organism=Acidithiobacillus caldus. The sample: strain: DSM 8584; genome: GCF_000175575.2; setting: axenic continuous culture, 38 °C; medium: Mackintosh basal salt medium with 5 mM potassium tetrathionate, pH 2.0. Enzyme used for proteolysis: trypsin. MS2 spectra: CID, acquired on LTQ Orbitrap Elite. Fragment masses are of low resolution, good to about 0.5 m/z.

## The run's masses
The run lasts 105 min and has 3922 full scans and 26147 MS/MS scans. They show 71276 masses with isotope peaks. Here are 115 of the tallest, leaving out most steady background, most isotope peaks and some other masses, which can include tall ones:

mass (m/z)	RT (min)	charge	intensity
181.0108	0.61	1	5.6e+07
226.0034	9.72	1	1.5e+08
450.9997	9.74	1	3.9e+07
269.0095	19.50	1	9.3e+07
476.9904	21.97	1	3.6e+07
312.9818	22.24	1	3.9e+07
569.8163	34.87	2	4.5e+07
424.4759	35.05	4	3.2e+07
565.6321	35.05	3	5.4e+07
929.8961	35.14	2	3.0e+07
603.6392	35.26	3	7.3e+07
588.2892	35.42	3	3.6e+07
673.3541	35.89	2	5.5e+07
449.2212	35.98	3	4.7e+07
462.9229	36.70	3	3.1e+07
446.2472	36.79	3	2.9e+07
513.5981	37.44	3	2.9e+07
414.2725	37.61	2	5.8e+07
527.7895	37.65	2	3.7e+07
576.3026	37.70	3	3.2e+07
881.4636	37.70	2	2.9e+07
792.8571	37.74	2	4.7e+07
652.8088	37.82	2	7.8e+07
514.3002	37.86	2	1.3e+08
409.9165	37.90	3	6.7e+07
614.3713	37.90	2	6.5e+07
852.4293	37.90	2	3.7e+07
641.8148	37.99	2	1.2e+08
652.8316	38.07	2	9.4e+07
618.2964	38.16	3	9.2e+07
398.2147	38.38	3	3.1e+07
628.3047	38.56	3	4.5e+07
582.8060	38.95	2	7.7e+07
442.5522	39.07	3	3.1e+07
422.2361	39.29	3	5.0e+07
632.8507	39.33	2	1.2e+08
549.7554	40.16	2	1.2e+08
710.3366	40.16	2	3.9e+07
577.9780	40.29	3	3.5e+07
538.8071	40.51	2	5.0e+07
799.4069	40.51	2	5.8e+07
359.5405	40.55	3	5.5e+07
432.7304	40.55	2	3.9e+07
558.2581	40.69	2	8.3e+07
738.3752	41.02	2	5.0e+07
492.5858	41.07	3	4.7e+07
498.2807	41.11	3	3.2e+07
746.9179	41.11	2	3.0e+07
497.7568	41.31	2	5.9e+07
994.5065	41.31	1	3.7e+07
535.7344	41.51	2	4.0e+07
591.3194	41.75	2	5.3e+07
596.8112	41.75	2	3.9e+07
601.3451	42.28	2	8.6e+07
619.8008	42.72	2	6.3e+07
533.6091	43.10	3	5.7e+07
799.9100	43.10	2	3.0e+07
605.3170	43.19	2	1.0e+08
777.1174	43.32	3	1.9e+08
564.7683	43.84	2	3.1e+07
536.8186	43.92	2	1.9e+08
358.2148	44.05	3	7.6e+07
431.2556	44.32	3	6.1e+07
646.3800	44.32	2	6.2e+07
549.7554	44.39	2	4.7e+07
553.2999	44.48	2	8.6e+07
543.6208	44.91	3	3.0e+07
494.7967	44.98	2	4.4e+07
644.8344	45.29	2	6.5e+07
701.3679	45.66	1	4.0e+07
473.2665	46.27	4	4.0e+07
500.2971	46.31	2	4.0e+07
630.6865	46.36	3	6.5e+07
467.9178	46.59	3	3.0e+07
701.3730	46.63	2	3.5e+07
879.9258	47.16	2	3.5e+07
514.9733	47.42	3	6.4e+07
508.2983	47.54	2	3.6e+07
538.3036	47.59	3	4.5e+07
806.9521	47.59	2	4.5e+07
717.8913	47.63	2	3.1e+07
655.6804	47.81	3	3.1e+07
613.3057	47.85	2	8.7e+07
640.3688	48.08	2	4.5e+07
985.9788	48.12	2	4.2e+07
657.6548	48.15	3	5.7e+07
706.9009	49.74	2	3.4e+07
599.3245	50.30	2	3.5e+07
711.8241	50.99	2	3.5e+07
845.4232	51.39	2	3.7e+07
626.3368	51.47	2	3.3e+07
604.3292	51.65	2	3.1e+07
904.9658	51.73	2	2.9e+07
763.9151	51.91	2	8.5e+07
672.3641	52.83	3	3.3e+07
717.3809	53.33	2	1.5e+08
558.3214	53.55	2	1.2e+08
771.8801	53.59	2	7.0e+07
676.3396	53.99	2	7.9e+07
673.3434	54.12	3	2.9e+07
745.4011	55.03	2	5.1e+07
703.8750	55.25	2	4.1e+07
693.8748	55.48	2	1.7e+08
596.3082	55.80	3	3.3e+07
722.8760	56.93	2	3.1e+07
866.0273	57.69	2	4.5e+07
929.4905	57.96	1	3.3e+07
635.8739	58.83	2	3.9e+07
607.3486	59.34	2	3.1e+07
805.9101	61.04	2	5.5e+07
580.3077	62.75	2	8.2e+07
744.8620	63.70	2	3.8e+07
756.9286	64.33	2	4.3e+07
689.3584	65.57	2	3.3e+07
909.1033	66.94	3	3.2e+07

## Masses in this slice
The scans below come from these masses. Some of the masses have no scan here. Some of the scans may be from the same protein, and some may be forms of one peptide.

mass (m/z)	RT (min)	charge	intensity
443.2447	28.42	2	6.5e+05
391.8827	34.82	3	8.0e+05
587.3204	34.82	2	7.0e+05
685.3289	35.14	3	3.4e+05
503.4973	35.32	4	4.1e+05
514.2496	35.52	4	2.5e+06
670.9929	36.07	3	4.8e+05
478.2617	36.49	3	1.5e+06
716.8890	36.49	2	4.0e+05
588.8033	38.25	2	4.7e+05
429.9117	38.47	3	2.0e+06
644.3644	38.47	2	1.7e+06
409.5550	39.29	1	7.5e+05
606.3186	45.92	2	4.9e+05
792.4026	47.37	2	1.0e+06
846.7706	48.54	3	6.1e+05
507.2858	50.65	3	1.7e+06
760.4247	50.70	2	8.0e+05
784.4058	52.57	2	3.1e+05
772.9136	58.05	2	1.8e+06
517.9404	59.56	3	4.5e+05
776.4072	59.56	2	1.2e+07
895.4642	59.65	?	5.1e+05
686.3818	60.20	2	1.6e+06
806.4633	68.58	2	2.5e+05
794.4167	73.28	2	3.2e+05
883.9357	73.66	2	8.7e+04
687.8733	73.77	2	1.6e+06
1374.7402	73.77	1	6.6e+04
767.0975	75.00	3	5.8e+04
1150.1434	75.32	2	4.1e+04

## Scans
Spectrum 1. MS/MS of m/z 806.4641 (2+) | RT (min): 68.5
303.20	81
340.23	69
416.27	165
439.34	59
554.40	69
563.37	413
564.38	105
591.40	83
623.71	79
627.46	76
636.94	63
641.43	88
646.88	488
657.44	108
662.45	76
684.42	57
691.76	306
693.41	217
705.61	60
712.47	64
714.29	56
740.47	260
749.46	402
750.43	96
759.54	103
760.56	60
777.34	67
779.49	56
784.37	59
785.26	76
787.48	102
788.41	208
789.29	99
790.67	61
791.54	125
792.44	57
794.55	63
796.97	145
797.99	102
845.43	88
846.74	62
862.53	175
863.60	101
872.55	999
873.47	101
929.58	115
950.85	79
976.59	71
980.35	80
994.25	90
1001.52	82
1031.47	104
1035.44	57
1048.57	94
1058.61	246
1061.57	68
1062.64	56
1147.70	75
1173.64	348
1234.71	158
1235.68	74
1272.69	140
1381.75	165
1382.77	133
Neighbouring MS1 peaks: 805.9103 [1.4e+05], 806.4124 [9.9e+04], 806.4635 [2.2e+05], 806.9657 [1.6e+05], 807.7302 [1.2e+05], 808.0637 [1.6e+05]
Fragment matches: 591.40 -> y5, 662.45 -> y6 +A, 872.55 -> y8 +PI, 1001.52 -> y9 +E, 1058.61 -> y10 +G, 1173.64 -> y11 +D, 1272.69 -> y12 +V, 636.94 -> y12++, 693.41 -> y13++ +L, 340.23 -> b3 +ILL, 439.34 -> b4 +V, 554.40 -> b5 +D, 740.47 -> b7 +GE, 684.42 -> y13-H2O++, 712.47 -> a7, 873.47 -> y8 isotope
Shortlist:
1. ILLVDGEPIATAMLR, probability 0.99
From: Glutathione synthetase (gshB, A0A1E7YM24)

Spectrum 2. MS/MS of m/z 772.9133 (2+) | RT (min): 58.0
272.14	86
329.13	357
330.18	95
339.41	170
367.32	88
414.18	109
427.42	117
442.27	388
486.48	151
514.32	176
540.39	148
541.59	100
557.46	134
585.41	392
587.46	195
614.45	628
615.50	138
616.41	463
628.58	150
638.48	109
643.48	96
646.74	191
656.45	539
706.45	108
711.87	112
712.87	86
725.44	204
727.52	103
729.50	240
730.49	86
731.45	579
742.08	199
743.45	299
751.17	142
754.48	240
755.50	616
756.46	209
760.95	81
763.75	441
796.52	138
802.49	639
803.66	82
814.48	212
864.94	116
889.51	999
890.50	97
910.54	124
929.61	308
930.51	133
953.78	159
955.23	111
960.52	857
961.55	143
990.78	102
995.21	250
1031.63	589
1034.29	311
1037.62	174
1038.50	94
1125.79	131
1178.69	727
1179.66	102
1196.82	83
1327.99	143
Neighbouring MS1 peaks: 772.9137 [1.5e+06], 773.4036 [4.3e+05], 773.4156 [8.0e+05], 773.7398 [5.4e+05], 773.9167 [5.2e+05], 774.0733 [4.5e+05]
Fragment matches: 616.41 -> y6, 731.45 -> y7 +D, 802.49 -> y8 +A, 889.51 -> y9 +S, 960.52 -> y10 +A, 1031.63 -> y11 +A, 1178.69 -> y12 +F, 367.32 -> b4, 514.32 -> b5 +F, 585.41 -> b6 +A, 656.45 -> b7 +A, 743.45 -> b8 +S, 814.48 -> b9 +A, 929.61 -> b10 +D, 1125.79 -> b12 +PV, 1196.82 -> b13 +A, 638.48 -> b7-H2O, 725.44 -> b8-H2O, 796.52 -> b9-H2O, 557.46 -> a6, 763.75 -> parent-H2O++, 803.66 -> y8 isotope, 890.50 -> y9 isotope, 930.51 -> b10 isotope, 961.55 -> y10 isotope, 1179.66 -> y12 isotope
Shortlist:
1. GPLVFAASADPVAMAK, probability 0.99
From: Large ribosomal subunit protein uL10 (rplJ, A0A1E7YQY2)

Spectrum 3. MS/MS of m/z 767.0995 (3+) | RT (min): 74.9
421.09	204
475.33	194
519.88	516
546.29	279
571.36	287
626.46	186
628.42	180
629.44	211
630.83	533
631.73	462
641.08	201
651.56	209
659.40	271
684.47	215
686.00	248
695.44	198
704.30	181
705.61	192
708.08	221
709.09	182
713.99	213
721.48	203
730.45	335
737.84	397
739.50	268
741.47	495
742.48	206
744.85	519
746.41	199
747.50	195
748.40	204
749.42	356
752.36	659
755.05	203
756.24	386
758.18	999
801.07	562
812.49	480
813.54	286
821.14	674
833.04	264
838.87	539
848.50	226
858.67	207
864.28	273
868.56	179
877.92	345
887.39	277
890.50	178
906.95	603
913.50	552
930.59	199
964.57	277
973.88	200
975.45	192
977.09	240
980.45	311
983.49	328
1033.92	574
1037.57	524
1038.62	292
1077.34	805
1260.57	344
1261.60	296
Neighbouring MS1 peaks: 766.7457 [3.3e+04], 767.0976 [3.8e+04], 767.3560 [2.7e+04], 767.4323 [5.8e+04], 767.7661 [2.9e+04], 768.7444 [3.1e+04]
Fragment matches: 475.33 -> y4, 546.29 -> y5 +A, 659.40 -> y6 +L, 730.45 -> y7 +A, 858.67 -> y8 +Q, 752.36 -> y14++, 980.45 -> y20++, 626.46 -> b7, 739.50 -> b8 +L, 628.42 -> b13++, 686.00 -> b14++ +D, 821.14 -> b17++ +AQA, 877.92 -> b18++ +L, 977.09 -> b20++ +AQ, 1033.92 -> b21++ +L, 1077.34 -> b22++ +S, 868.56 -> b18-H2O++, 721.48 -> b15++ or b8-H2O
Shortlist:
1. LIITGGALGSQLMDAQALAQLSK, probability 0.90
From: Large ribosomal subunit protein uL10 (rplJ, A0A1E7YQY2)

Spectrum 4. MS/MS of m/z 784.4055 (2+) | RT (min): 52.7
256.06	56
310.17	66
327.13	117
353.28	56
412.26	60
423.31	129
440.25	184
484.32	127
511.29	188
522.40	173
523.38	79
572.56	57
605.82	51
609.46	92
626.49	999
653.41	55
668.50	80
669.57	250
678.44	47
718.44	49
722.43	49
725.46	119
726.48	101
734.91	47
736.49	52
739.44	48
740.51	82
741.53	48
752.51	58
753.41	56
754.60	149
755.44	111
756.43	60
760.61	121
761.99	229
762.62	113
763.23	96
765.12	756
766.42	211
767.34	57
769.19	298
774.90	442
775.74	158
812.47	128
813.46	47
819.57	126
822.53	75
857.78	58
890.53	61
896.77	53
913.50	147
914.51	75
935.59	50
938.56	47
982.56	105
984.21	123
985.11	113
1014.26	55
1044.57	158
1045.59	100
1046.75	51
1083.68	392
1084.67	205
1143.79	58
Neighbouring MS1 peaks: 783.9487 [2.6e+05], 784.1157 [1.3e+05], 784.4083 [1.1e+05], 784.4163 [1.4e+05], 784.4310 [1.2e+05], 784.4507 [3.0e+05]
Fragment matches: 522.40 -> y4, 609.46 -> y5 +S, 722.43 -> y6 +I, 819.57 -> y7 +P, 890.53 -> y8 +A, 678.44 -> b6, 774.90 -> parent-H2O++, 523.38 -> y4 isotope
Shortlist:
1. LMGTM(ox)QAPISTFVR, probability 0.70
2. LM(ox)GTMQAPISTFVR, probability 0.20
From: Large ribosomal subunit protein uL10 (rplJ, A0A1E7YQY2)

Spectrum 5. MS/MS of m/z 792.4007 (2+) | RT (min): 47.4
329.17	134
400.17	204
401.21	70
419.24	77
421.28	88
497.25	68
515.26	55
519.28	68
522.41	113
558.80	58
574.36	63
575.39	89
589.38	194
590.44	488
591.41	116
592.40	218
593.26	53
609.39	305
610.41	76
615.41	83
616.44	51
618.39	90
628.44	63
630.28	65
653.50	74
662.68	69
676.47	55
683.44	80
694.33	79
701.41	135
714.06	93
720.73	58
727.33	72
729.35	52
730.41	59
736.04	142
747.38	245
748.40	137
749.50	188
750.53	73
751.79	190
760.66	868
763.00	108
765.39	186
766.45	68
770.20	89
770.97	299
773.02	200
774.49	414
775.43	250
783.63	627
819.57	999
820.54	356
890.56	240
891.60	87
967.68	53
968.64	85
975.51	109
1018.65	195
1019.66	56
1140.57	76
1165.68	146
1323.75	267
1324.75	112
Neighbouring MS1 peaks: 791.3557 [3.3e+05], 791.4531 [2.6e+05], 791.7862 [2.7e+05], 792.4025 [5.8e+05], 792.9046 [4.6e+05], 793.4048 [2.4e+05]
Fragment matches: 421.28 -> y3 +FVR, 522.41 -> y4 +T, 609.39 -> y5 +S, 819.57 -> y7 +PI, 890.56 -> y8 +A, 1018.65 -> y9 +Q, 1165.68 -> y10 +M(ox), 1323.75 -> y12 +GT, 736.04 -> y13++ +M(ox), 419.24 -> b4, 694.33 -> b6 +M(ox)Q, 765.39 -> b7 +A, 975.51 -> b9 +PI, 592.40 -> y5-NH3, 574.36 -> y10-H2O++, 653.50 -> y12-H2O++, 676.47 -> b6-H2O, 747.38 -> b7-H2O, 783.63 -> parent-H2O++, 593.26 -> y5-NH3 isotope, 610.41 -> y5 isotope, 766.45 -> b7 isotope, 820.54 -> y7 isotope, 891.60 -> y8 isotope, 1019.66 -> y9 isotope, 1324.75 -> y12 isotope
Shortlist:
1. LM(ox)GTM(ox)QAPISTFVR, probability 0.99
From: Large ribosomal subunit protein uL10 (rplJ, A0A1E7YQY2)

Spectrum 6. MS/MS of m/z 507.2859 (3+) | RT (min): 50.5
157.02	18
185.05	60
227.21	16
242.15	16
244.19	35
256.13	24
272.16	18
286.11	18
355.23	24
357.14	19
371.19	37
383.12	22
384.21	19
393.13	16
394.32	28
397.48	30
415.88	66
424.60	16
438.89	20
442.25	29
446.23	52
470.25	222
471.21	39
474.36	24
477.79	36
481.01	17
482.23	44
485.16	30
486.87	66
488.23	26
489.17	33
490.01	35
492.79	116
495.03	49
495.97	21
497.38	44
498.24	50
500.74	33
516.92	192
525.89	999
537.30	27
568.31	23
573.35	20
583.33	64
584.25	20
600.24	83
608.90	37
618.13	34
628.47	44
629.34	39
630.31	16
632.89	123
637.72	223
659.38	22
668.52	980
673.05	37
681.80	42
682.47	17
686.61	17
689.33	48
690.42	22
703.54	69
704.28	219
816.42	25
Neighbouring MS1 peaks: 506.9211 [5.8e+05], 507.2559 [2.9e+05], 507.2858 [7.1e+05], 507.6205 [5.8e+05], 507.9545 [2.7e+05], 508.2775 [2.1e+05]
Fragment matches: 573.35 -> y4, 816.42 -> y7 +SGV, 525.89 -> y9++ +PH, 583.33 -> y10++ +D, 632.89 -> y11++ +V, 668.52 -> y12++ +A, 185.05 -> b2 +IA, 256.13 -> b3 +A, 355.23 -> b4 +V, 470.25 -> b5 +D, 704.28 -> b7 +PH, 516.92 -> y9-H2O++, 471.21 -> b5 isotope
Shortlist:
1. IAAVDPHSGVVLWR, probability 0.99
From: Outer membrane protein assembly factor BamB (bamB, A0A1E7YL94)

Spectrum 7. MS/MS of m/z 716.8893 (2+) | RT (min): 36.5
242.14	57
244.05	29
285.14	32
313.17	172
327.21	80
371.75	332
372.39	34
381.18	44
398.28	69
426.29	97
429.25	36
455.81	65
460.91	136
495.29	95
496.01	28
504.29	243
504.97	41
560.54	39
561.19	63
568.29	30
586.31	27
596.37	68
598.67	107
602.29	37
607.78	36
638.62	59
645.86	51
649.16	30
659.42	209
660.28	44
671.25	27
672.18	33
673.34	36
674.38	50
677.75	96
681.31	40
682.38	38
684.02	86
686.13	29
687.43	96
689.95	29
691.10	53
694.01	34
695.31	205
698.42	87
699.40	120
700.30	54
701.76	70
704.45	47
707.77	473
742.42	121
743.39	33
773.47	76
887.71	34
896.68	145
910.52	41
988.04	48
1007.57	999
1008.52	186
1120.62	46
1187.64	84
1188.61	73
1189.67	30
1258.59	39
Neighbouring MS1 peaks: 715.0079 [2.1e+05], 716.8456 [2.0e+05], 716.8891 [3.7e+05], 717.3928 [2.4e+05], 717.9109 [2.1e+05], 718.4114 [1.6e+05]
Fragment matches: 602.29 -> y5, 773.47 -> y7 +GN, 910.52 -> y8 +H, 455.81 -> y8++, 1007.57 -> y9 +P, 504.29 -> y9++, 1120.62 -> y10 +I, 596.37 -> y11++ +A, 645.86 -> y12++ +V, 242.14 -> b3 +AAV, 313.17 -> b4 +A, 426.29 -> b5 +I, 1187.64 -> b12, 1258.59 -> b13 +A, 698.42 -> y6-H2O, 285.14 -> a4, 398.28 -> a5, 495.29 -> a6 or y9-H2O++, 699.40 -> b8-H2O or y6-NH3, 707.77 -> parent-H2O++, 1008.52 -> y9 isotope, 1188.61 -> b12 isotope
Shortlist:
1. AAVAIPHGNNELAR, probability 0.99
From: Outer membrane protein assembly factor BamB (bamB, A0A1E7YL94)

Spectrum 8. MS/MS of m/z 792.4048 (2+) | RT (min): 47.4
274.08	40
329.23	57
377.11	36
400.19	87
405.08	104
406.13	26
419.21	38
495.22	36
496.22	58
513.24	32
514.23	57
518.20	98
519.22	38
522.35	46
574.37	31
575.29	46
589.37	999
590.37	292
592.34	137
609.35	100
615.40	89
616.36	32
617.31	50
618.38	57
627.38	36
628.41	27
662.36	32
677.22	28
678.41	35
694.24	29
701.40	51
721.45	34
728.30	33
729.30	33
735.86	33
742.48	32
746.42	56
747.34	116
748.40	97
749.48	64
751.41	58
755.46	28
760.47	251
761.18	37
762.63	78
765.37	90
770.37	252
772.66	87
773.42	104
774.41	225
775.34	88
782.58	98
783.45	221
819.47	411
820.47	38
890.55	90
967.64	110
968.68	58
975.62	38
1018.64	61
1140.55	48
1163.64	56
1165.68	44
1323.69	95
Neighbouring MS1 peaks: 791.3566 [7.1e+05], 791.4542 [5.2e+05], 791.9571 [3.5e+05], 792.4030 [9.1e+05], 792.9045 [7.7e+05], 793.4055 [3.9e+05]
Same precursor as scan 5 and at about the same time. Recurring here: scan 5's y4, y5, y7, y8, y9, y10, y12 and y13++.
Fragment matches: 274.08 -> y2 +VR, 522.35 -> y4 +TF, 609.35 -> y5 +S, 819.47 -> y7 +PI, 890.55 -> y8 +A, 1018.64 -> y9 +Q, 1165.68 -> y10 +M(ox), 1323.69 -> y12 +GT, 662.36 -> y12++, 735.86 -> y13++ +M(ox), 419.21 -> b4, 694.24 -> b6 +M(ox)Q, 765.37 -> b7 +A, 975.62 -> b9 +PI, 1163.64 -> b11 +ST, 592.34 -> y5-NH3, 677.22 -> b6-NH3, 747.34 -> b7-H2O, 783.45 -> parent-H2O++, 820.47 -> y7 isotope
Shortlist:
1. LM(ox)GTM(ox)QAPISTFVR, probability 0.99
From: Large ribosomal subunit protein uL10 (rplJ, A0A1E7YQY2)

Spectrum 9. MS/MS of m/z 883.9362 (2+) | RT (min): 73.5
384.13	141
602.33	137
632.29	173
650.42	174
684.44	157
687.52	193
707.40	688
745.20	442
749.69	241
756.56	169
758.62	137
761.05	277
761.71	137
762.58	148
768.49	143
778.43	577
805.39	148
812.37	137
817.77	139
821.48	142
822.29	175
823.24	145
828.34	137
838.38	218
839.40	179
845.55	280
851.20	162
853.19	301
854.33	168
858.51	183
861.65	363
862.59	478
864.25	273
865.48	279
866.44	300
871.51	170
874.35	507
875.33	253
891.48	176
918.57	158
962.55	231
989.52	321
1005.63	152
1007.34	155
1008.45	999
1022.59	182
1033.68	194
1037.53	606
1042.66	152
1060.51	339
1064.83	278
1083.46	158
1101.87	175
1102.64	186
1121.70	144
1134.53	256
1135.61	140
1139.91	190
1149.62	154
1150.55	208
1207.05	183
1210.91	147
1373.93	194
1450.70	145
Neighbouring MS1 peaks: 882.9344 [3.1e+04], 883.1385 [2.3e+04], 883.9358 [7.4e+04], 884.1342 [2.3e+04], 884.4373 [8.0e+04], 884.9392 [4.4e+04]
Fragment matches: 650.42 -> y6, 707.40 -> y7 +G, 778.43 -> y8 +A, 891.48 -> y9 +L, 962.55 -> y10 +A, 1033.68 -> y11 +A, 1134.53 -> y12 +T, 805.39 -> b8, 989.52 -> b10 +AL, 1060.51 -> b11 +A, 1450.70 -> b15, 858.51 -> b9-H2O, 1135.61 -> y12 isotope
Shortlist:
1. AMADLMTAALAGDFAAAR, probability 0.90
From: 4-hydroxy-tetrahydrodipicolinate synthase (dapA, A0A1E7YVX1)

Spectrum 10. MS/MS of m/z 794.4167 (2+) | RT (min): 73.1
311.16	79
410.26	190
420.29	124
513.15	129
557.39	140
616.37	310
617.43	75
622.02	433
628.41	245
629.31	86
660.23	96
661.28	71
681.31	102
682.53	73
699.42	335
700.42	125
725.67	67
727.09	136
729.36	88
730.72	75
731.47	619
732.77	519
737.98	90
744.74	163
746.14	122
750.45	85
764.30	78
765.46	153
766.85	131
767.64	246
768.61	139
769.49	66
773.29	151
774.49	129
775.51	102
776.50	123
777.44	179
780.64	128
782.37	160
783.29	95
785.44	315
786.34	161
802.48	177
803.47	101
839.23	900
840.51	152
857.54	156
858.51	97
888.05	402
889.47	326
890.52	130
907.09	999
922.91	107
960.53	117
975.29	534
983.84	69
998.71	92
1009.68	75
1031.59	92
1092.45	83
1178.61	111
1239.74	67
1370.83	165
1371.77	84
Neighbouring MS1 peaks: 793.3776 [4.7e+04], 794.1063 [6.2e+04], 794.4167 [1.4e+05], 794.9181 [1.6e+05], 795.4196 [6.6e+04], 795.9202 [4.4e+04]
Against scan 2, this peptide measures about 43.01 Da heavier. Shared peaks include scan 2's y6, y7, y8, y9, y10, y11 and y12. Moved by the same mass: scan 2's b4 to 410.26, b5 to 557.39, b6 to 628.41, b7 to 699.42, b9 to 857.54.
Fragment matches: 420.29 -> y4, 616.37 -> y6 +PV, 731.47 -> y7 +D, 802.48 -> y8 +A, 889.47 -> y9 +S, 960.53 -> y10 +A, 1031.59 -> y11 +A, 1178.61 -> y12 +F, 744.74 -> y15++ +PLV, 311.16 -> b3 +(carb)-GPL, 410.26 -> b4 +V, 557.39 -> b5 +F, 628.41 -> b6 +A, 699.42 -> b7 +A, 857.54 -> b9 +SA, 1239.74 -> b13, 1370.83 -> b14 +M, 785.44 -> parent-H2O++, 617.43 -> y6 isotope, 629.31 -> b6 isotope, 700.42 -> b7 isotope, 803.47 -> y8 isotope, 858.51 -> b9 isotope, 890.52 -> y9 isotope, 1371.77 -> b14 isotope
Shortlist:
1. (carb)-GPLVFAASADPVAMAK, probability 0.90
From: Large ribosomal subunit protein uL10 (rplJ, A0A1E7YQY2)

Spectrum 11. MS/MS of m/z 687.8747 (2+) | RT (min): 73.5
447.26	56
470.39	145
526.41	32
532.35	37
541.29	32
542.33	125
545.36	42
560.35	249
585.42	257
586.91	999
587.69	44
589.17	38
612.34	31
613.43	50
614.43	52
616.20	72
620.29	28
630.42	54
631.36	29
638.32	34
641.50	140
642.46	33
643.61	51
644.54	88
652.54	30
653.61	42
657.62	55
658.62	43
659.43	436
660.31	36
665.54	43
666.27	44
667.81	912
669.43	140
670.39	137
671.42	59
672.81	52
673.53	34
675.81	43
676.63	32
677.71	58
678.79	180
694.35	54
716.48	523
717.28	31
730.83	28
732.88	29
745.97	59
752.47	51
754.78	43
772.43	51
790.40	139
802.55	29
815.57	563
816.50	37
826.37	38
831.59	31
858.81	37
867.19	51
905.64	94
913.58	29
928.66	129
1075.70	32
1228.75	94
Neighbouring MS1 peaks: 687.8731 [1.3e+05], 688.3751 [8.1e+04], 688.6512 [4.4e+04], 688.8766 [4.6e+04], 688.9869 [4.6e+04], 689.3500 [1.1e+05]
Fragment matches: 470.39 -> y4, 585.42 -> y5 +D, 716.48 -> y6 +M, 815.57 -> y7 +V, 928.66 -> y8 +L, 1075.70 -> y9 +F, 586.91 -> y10++ +P, 630.42 -> y11++ +S, 447.26 -> b4, 560.35 -> b5 +L, 659.43 -> b6 +V, 790.40 -> b7 +M, 905.64 -> b8 +D, 1228.75 -> b11 +PLL, 542.33 -> b5-H2O, 641.50 -> b6-H2O, 772.43 -> b7-H2O, 532.35 -> a5, 678.79 -> parent-H2O++, 642.46 -> b6-H2O isotope, 660.31 -> b6 isotope, 717.28 -> y6 isotope, 816.50 -> y7 isotope
Shortlist:
1. DSPFLVMDPLLK, probability 0.99
From: Large ribosomal subunit protein uL10 (rplJ, A0A1E7YQY2)

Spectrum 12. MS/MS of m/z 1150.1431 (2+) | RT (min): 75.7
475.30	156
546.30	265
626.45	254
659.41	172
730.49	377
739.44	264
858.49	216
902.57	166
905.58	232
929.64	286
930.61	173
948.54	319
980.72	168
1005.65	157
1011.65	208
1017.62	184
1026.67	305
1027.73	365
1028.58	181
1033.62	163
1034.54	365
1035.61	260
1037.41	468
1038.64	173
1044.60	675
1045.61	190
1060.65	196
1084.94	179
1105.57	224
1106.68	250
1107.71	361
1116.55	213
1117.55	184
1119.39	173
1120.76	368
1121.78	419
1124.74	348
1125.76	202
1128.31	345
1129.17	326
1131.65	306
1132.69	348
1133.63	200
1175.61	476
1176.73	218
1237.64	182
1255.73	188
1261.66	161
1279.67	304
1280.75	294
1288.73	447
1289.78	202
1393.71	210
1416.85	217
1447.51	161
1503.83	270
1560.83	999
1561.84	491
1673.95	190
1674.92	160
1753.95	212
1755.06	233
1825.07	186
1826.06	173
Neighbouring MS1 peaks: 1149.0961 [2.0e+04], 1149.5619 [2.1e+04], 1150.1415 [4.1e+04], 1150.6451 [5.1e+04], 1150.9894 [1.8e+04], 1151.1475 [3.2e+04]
Same neutral mass as scan 3, in a different charge state. The peaks in common include that scan's b7, b8, y4, y5, y6, y7, y8 and y20++.
Fragment matches: 475.30 -> y4, 546.30 -> y5 +A, 659.41 -> y6 +L, 730.49 -> y7 +A, 858.49 -> y8 +Q, 929.64 -> y9 +A, 1044.60 -> y10 +D, 1175.61 -> y11 +M, 1288.73 -> y12 +L, 1416.85 -> y13 +Q, 1503.83 -> y14 +S, 1560.83 -> y15 +G, 1673.95 -> y16 +L, 980.72 -> y20++, 1037.41 -> y21++ +I, 626.45 -> b7, 739.44 -> b8 +L, 1011.65 -> b11 +GSQ, 1124.74 -> b12 +L, 1255.73 -> b13 +M, 1753.95 -> b18, 1825.07 -> b19 +A, 1106.68 -> b12-H2O, 1107.71 -> b12-NH3, 1237.64 -> b13-H2O, 930.61 -> y9 isotope, 1045.61 -> y10 isotope, 1125.76 -> b12 isotope, 1176.73 -> y11 isotope, 1289.78 -> y12 isotope, 1561.84 -> y15 isotope, 1674.92 -> y16 isotope, 1755.06 -> b18 isotope, 1826.06 -> b19 isotope
Shortlist:
1. LIITGGALGSQLMDAQALAQLSK, probability 0.99
From: Large ribosomal subunit protein uL10 (rplJ, A0A1E7YQY2)

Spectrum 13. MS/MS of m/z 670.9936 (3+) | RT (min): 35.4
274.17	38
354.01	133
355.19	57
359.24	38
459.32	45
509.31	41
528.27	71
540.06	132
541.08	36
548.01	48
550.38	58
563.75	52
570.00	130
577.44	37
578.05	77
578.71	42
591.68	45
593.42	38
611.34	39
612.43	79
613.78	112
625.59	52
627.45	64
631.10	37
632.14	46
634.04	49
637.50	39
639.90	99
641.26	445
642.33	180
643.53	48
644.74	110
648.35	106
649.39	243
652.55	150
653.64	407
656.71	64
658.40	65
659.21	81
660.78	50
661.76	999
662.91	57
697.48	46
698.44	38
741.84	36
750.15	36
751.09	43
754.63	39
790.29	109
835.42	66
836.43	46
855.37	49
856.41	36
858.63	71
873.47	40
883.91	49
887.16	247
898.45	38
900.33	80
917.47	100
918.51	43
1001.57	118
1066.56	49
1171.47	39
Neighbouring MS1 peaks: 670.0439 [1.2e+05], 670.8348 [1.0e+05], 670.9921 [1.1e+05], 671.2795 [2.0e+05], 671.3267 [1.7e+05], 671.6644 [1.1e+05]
Fragment matches: 917.47 -> y8, 790.29 -> y14++, 858.63 -> y15++ +H, 887.16 -> y16++ +G, 548.01 -> b10++, 660.78 -> b12++ +PE, 900.33 -> y8-NH3, 639.90 -> y11-H2O++, 918.51 -> y8 isotope
Shortlist:
1. THGHANPIEHPEVQMASR, probability 0.99
From: Cytochrome O ubiquinol oxidase (BAE27_09455, A0A1E7YLQ1)

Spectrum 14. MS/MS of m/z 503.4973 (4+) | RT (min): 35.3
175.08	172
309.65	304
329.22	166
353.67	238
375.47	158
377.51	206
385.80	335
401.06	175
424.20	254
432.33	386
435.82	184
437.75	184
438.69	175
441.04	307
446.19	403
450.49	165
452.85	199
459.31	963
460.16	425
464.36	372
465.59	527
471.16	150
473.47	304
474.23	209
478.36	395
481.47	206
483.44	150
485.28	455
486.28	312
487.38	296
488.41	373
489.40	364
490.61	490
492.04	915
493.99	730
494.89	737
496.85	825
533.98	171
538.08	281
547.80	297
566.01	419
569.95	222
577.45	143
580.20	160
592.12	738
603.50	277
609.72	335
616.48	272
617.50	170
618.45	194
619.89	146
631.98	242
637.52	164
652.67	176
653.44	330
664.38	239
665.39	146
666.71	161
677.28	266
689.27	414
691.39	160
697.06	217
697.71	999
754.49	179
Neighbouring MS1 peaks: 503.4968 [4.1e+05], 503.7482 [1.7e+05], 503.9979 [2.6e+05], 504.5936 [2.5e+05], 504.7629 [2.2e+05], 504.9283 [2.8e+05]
Fragment matches: 175.08 -> y1 +R, 464.36 -> y4 +MAS, 691.39 -> y6 +VQ, 697.71 -> y12++, 754.49 -> y13++ +N, 618.45 -> b6, 309.65 -> b6++, 547.80 -> b10++, 441.04 -> b12+++ +PE, 592.12 -> y5 or y10++
Shortlist:
1. THGHANPIEHPEVQMASR, probability 0.90
From: Cytochrome O ubiquinol oxidase (BAE27_09455, A0A1E7YLQ1)

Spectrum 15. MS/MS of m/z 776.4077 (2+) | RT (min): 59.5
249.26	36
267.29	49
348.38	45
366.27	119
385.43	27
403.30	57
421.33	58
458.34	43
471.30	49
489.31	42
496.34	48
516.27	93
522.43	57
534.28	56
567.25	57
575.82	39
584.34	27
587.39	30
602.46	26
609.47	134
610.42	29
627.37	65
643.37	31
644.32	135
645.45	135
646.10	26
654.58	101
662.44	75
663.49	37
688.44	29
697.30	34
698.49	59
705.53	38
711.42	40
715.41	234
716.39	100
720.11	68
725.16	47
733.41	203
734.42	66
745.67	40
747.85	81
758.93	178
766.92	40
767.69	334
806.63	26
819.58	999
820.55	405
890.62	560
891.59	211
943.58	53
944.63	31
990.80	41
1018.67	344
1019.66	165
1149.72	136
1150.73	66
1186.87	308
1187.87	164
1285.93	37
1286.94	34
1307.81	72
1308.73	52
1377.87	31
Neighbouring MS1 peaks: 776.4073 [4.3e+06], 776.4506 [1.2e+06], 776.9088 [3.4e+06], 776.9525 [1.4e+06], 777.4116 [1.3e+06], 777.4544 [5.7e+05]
Relative to scan 5, this peptide measures about 31.99 Da lighter. Recurring here: that scan's y3, y4, y5, y7, y8 and y9. Shifted by that mass, divided by the ion's charge: that scan's b6 to 662.44, b7 to 733.41, b9 to 943.58, y13++ to 720.11.
Fragment matches: 421.33 -> y3 +FVR, 522.43 -> y4 +T, 609.47 -> y5 +S, 819.58 -> y7 +PI, 890.62 -> y8 +A, 1018.67 -> y9 +Q, 1149.72 -> y10 +M, 1307.81 -> y12 +GT, 654.58 -> y12++, 720.11 -> y13++ +M, 534.28 -> b5, 662.44 -> b6 +Q, 733.41 -> b7 +A, 943.58 -> b9 +PI, 1377.87 -> b13, 385.43 -> b4-H2O, 516.27 -> b5-H2O, 644.32 -> b6-H2O, 715.41 -> b7-H2O, 767.69 -> parent-H2O++, 610.42 -> y5 isotope, 663.49 -> b6 isotope, 734.42 -> b7 isotope, 820.55 -> y7 isotope, 891.59 -> y8 isotope, 944.63 -> b9 isotope, 1019.66 -> y9 isotope, 1150.73 -> y10 isotope, 1308.73 -> y12 isotope
Shortlist:
1. LMGTMQAPISTFVR, probability 0.99
From: Large ribosomal subunit protein uL10 (rplJ, A0A1E7YQY2)

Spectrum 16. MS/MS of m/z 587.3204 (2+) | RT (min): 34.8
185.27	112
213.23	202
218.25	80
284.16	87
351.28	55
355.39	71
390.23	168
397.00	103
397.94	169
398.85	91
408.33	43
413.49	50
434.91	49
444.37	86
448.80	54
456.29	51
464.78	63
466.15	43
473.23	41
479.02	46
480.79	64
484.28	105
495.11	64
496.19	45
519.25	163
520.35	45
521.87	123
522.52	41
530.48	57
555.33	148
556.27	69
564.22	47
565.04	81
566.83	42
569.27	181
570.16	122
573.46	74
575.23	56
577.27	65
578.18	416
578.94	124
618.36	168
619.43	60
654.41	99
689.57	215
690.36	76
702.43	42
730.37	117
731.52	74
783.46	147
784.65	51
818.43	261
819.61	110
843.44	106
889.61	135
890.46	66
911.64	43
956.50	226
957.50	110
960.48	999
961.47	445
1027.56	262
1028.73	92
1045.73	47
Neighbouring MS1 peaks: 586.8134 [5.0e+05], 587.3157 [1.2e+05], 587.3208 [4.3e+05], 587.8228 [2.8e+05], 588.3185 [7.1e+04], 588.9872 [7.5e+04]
Fragment matches: 218.25 -> y2 +AK, 444.37 -> y4 +LL, 573.46 -> y5 +E, 521.87 -> y9++, 730.37 -> b6, 843.44 -> b7 +L, 956.50 -> b8 +L, 1027.56 -> b9 +A, 555.33 -> y5-H2O, 578.18 -> parent-H2O++, 957.50 -> b8 isotope, 1028.73 -> b9 isotope
Shortlist:
1. MPSREELLAK, probability 0.98
From: Large ribosomal subunit protein uL10 (rplJ, A0A1E7YQY2)

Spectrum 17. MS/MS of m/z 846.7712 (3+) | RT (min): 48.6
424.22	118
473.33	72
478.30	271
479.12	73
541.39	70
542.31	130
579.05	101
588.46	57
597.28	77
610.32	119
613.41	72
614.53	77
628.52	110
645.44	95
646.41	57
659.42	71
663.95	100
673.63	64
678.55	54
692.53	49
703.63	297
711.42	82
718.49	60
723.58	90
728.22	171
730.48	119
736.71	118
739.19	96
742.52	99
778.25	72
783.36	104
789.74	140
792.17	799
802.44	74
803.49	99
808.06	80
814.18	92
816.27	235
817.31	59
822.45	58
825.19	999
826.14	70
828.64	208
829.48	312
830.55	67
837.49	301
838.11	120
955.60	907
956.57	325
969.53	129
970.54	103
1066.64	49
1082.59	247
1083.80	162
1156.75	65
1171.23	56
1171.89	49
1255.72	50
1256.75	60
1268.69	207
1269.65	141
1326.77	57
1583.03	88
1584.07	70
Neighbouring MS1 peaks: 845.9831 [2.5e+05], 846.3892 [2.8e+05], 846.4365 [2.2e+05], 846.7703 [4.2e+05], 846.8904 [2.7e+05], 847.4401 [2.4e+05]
Fragment matches: 473.33 -> y4, 588.46 -> y5 +D, 659.42 -> y6 +A, 730.48 -> y7 +A, 955.60 -> y9 +PQ, 478.30 -> y9++, 542.31 -> y10++ +Q, 1171.23 -> y23++, 1156.75 -> b11, 579.05 -> b11++, 1255.72 -> b12 +V, 628.52 -> b12++, 1326.77 -> b13 +A, 663.95 -> b13++, 692.53 -> b14++ +G, 728.22 -> b15++ +A, 1583.03 -> b16 +Q, 792.17 -> b16++, 1066.64 -> y10-NH3, 739.19 -> y15-H2O++, 541.39 -> a6, 956.57 -> y9 isotope, 1584.07 -> b16 isotope
Shortlist:
1. VPAADDFRGNLVAGAQPQAADLNAR as its M+1 isotope, probability 0.90
From: Glutathione synthetase (gshB, A0A1E7YM24)

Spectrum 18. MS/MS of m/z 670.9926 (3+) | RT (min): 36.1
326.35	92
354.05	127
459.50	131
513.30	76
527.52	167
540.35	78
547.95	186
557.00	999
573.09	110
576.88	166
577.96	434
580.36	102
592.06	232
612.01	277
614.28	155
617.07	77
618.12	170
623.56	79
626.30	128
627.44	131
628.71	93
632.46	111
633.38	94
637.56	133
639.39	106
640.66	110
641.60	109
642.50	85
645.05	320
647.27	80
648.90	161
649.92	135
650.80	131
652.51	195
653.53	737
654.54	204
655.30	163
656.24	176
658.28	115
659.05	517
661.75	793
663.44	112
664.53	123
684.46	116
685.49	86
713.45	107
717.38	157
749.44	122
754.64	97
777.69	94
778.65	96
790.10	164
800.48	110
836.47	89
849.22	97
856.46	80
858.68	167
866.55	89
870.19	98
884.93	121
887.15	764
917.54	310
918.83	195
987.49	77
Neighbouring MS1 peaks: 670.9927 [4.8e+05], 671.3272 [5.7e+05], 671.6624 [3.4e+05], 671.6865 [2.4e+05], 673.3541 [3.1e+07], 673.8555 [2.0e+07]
Same precursor as scan 13. Shared peaks include that scan's b10++, y8, y14++ and y16++.
Fragment matches: 917.54 -> y8, 648.90 -> y11++ +IEH, 790.10 -> y14++ +ANP, 887.15 -> y16++ +GH, 618.12 -> b6, 547.95 -> b10++, 918.83 -> b17++, 592.06 -> y5 or y10++
Shortlist:
1. THGHANPIEHPEVQMASR, probability 0.99
From: Cytochrome O ubiquinol oxidase (BAE27_09455, A0A1E7YLQ1)

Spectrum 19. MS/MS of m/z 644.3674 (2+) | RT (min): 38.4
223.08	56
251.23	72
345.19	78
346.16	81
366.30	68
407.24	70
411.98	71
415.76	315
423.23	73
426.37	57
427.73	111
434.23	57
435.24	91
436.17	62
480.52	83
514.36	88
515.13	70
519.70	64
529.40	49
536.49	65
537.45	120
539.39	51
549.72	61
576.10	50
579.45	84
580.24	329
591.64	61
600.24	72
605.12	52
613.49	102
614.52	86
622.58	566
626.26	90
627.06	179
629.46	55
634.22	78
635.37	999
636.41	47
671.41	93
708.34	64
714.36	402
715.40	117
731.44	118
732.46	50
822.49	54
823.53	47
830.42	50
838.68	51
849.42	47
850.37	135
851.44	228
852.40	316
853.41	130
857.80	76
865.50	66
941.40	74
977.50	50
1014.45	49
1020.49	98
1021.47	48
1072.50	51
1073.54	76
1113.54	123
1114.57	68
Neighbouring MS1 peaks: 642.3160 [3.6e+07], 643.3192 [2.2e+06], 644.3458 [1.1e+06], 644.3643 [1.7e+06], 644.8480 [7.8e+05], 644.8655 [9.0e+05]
Fragment matches: 731.44 -> y6, 366.30 -> y6++, 830.42 -> y7 +V, 415.76 -> y7++, 480.52 -> y8++ +E, 1073.54 -> y9 +N, 537.45 -> y9++, 1014.45 -> b9, 1113.54 -> b10 +V, 714.36 -> y6-NH3, 539.39 -> b5-H2O, 849.42 -> b8-H2O, 850.37 -> b8-NH3, 626.26 -> a6, 635.37 -> parent-H2O++, 715.40 -> y6-NH3 isotope, 732.46 -> y6 isotope, 1114.57 -> b10 isotope
Shortlist:
1. TLNEVPGRFVR, probability 0.90
From: Large ribosomal subunit protein uL10 (rplJ, A0A1E7YQY2)

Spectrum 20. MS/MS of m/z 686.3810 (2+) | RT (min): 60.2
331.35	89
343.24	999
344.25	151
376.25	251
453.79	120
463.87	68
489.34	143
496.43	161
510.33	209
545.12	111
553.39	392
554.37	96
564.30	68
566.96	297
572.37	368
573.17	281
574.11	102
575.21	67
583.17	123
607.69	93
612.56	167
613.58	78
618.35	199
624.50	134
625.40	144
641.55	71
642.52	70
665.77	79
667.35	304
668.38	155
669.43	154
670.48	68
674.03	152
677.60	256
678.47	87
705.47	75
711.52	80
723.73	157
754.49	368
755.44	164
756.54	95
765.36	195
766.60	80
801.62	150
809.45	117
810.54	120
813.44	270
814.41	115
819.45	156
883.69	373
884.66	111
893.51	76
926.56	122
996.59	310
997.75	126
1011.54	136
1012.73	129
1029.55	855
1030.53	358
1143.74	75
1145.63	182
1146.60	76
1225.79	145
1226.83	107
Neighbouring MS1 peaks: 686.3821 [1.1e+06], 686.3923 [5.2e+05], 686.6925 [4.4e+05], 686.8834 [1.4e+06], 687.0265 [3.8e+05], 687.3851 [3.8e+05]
Fragment matches: 343.24 -> y3 +PVK, 553.39 -> y5 +PI, 667.35 -> y6 +N, 754.49 -> y7 +S, 883.69 -> y8 +E, 996.59 -> y9 +L, 1143.74 -> y10 +F, 572.37 -> y10++, 376.25 -> b3 +DLF, 489.34 -> b4 +L, 618.35 -> b5 +E, 705.47 -> b6 +S, 819.45 -> b7 +N, 1029.55 -> b9 +PI, 1225.79 -> b11 +PV, 1011.54 -> b9-H2O, 677.60 -> parent-H2O++, 554.37 -> y5 isotope, 668.38 -> y6 isotope, 755.44 -> y7 isotope, 884.66 -> y8 isotope, 997.75 -> y9 isotope, 1030.53 -> b9 isotope, 1226.83 -> b11 isotope
Shortlist:
1. DLFLESNPIPVK, probability 0.99
From: 4-hydroxy-tetrahydrodipicolinate synthase (dapA, A0A1E7YVX1)

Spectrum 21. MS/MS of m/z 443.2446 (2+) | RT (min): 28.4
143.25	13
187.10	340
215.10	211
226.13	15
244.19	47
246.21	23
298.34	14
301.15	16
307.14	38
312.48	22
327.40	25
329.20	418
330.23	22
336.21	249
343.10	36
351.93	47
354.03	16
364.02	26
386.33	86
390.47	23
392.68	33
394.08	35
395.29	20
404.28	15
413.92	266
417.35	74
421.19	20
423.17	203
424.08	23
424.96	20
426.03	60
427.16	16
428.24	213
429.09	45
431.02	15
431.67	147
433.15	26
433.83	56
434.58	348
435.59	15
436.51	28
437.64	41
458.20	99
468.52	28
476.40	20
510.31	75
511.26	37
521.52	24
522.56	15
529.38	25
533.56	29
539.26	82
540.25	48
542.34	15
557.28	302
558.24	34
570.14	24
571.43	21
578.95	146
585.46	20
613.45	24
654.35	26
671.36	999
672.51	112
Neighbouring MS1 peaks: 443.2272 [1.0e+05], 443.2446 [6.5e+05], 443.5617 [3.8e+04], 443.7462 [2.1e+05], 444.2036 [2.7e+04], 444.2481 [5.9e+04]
Relative to scan 19, this peptide measures about 402.25 Da lighter. Moved by the same mass, divided by the ion's charge: that scan's y7 to 428.24 (y4 here), y9 to 671.36 (y6 here), y9++ to 336.21 (y6++ here).
Fragment matches: 428.24 -> y4, 557.28 -> y5 +E, 671.36 -> y6 +N, 336.21 -> y6++, 215.10 -> b2 +TL, 458.20 -> b4 +NE, 187.10 -> a2, 329.20 -> y3 or b3, 539.26 -> b5-H2O or y5-H2O, 434.58 -> parent-H2O++, 429.09 -> y4 isotope, 558.24 -> y5 isotope, 672.51 -> y6 isotope
Shortlist:
1. TLNEVPGR, probability 0.99
From: Large ribosomal subunit protein uL10 (rplJ, A0A1E7YQY2)

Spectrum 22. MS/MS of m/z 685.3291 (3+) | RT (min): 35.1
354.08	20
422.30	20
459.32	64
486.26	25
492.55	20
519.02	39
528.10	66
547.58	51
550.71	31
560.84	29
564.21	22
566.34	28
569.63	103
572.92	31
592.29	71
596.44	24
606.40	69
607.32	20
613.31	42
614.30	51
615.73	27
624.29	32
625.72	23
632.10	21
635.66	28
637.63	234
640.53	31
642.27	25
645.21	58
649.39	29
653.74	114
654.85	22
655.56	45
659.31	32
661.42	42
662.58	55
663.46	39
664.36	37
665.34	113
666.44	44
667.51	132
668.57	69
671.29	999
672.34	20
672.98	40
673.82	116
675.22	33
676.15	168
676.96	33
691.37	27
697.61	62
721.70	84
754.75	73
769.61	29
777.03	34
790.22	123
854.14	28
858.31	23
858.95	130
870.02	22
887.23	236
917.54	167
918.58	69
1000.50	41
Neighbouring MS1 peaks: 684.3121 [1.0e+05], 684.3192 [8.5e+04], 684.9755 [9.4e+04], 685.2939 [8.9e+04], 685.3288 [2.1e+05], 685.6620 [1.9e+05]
Relative to scan 14, the neutral mass is about 43.01 Da heavier. Recurring here: scan 14's y6. Moved by the same mass, divided by the ion's charge: scan 14's b6 to 661.42, b10++ to 569.63.
Fragment matches: 691.37 -> y6, 917.54 -> y8 +PE, 790.22 -> y14++, 887.23 -> y16++ +GH, 637.63 -> y17+++ +H, 661.42 -> b6, 1000.50 -> b9 +PIE, 569.63 -> b10++ +H, 918.58 -> y8 isotope
Shortlist:
1. (carb)-THGHANPIEHPEVQMASR, probability 0.80
2. anything else, probability 0.20
From: Cytochrome O ubiquinol oxidase (BAE27_09455, A0A1E7YLQ1), if the peptide is right

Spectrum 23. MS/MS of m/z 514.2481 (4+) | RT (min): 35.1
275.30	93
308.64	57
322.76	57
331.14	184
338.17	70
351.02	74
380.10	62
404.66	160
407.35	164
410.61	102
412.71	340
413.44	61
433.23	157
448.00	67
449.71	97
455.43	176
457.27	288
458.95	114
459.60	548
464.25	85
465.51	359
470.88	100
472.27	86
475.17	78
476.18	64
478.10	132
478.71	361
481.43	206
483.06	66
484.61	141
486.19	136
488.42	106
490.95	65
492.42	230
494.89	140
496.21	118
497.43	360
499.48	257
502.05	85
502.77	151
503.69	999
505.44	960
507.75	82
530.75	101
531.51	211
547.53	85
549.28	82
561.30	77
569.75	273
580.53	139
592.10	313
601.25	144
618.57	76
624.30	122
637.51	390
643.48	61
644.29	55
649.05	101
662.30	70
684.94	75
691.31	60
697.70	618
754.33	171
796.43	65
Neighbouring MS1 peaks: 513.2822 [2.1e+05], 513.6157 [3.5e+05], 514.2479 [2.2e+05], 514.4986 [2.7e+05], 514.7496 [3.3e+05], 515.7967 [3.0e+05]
Against scan 14, the neutral mass is about 43.00 Da heavier. Shared peaks include scan 14's y4, y6, y12++ and y13++. Shifted by that mass, divided by the ion's charge: scan 14's b6++ to 331.14.
Fragment matches: 464.25 -> y4, 691.31 -> y6 +VQ, 649.05 -> y11++, 697.70 -> y12++ +P, 465.51 -> y12+++, 754.33 -> y13++ +N, 503.69 -> y13+++, 637.51 -> y17+++, 331.14 -> b6++, 592.10 -> y5 or y10++
Shortlist:
1. (carb)-THGHANPIEHPEVQMASR, probability 0.60
2. anything else, probability 0.40
From: Cytochrome O ubiquinol oxidase (BAE27_09455, A0A1E7YLQ1), if the peptide is right

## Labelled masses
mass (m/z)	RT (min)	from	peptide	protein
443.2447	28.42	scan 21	TLNEVPGR	rplJ
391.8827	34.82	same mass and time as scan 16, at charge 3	MPSREELLAK	rplJ
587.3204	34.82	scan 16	MPSREELLAK	rplJ
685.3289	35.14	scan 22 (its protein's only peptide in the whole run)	(carb)-THGHANPIEHPEVQMASR (uncertain)	Cytochrome O ubiquinol oxidase (A0A1E7YLQ1), if the peptide is right (rests on one peptide)
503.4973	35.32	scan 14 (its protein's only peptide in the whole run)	THGHANPIEHPEVQMASR	Cytochrome O ubiquinol oxidase (A0A1E7YLQ1) (rests on one peptide)
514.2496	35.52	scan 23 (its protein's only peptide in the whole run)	(carb)-THGHANPIEHPEVQMASR (uncertain)	Cytochrome O ubiquinol oxidase (A0A1E7YLQ1), if the peptide is right (rests on one peptide)
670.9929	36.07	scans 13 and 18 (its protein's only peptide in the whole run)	THGHANPIEHPEVQMASR	Cytochrome O ubiquinol oxidase (A0A1E7YLQ1) (rests on one peptide)
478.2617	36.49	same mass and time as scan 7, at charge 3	AAVAIPHGNNELAR	bamB
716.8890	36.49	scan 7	AAVAIPHGNNELAR	bamB
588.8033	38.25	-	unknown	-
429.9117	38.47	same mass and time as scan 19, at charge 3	TLNEVPGRFVR	rplJ
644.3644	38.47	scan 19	TLNEVPGRFVR	rplJ
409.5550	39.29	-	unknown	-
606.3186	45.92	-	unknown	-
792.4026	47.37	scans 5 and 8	LM(ox)GTM(ox)QAPISTFVR	rplJ
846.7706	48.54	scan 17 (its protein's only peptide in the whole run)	VPAADDFRGNLVAGAQPQAADLNAR as its M+1 isotope	gshB (rests on one peptide)
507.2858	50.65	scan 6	IAAVDPHSGVVLWR	bamB
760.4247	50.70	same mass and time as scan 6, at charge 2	IAAVDPHSGVVLWR	bamB
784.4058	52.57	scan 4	LMGTM(ox)QAPISTFVR (site uncertain)	rplJ
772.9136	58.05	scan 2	GPLVFAASADPVAMAK	rplJ
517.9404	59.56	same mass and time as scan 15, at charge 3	LMGTMQAPISTFVR	rplJ
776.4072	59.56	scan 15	LMGTMQAPISTFVR	rplJ
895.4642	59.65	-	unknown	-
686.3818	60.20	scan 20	DLFLESNPIPVK	dapA
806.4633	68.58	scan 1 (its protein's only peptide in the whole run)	ILLVDGEPIATAMLR	gshB (rests on one peptide)
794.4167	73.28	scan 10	(carb)-GPLVFAASADPVAMAK	rplJ
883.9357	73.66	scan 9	AMADLMTAALAGDFAAAR	dapA
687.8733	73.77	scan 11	DSPFLVMDPLLK	rplJ
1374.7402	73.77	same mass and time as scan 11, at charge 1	DSPFLVMDPLLK	rplJ
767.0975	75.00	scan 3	LIITGGALGSQLMDAQALAQLSK	rplJ
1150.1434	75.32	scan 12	LIITGGALGSQLMDAQALAQLSK	rplJ

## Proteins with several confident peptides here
- Scans 1 and 17: 2 peptides of Glutathione synthetase (gshB, A0A1E7YM24). These scans cover residues 208-247 of its 310 residues.
- Scans 2, 3, 4, 5, 8, 10, 11, 12, 15, 16, 19 and 21: 7 peptides of Large ribosomal subunit protein uL10 (rplJ, A0A1E7YQY2). These scans cover residues 66-93 and 105-162 of its 173 residues.
- Scans 6 and 7: 2 peptides of Outer membrane protein assembly factor BamB (bamB, A0A1E7YL94). These scans cover residues 231-244 and 306-319 of its 397 residues.
- Scans 9 and 20: 2 peptides of 4-hydroxy-tetrahydrodipicolinate synthase (dapA, A0A1E7YVX1). These scans cover residues 216-233 and 245-256 of its 304 residues.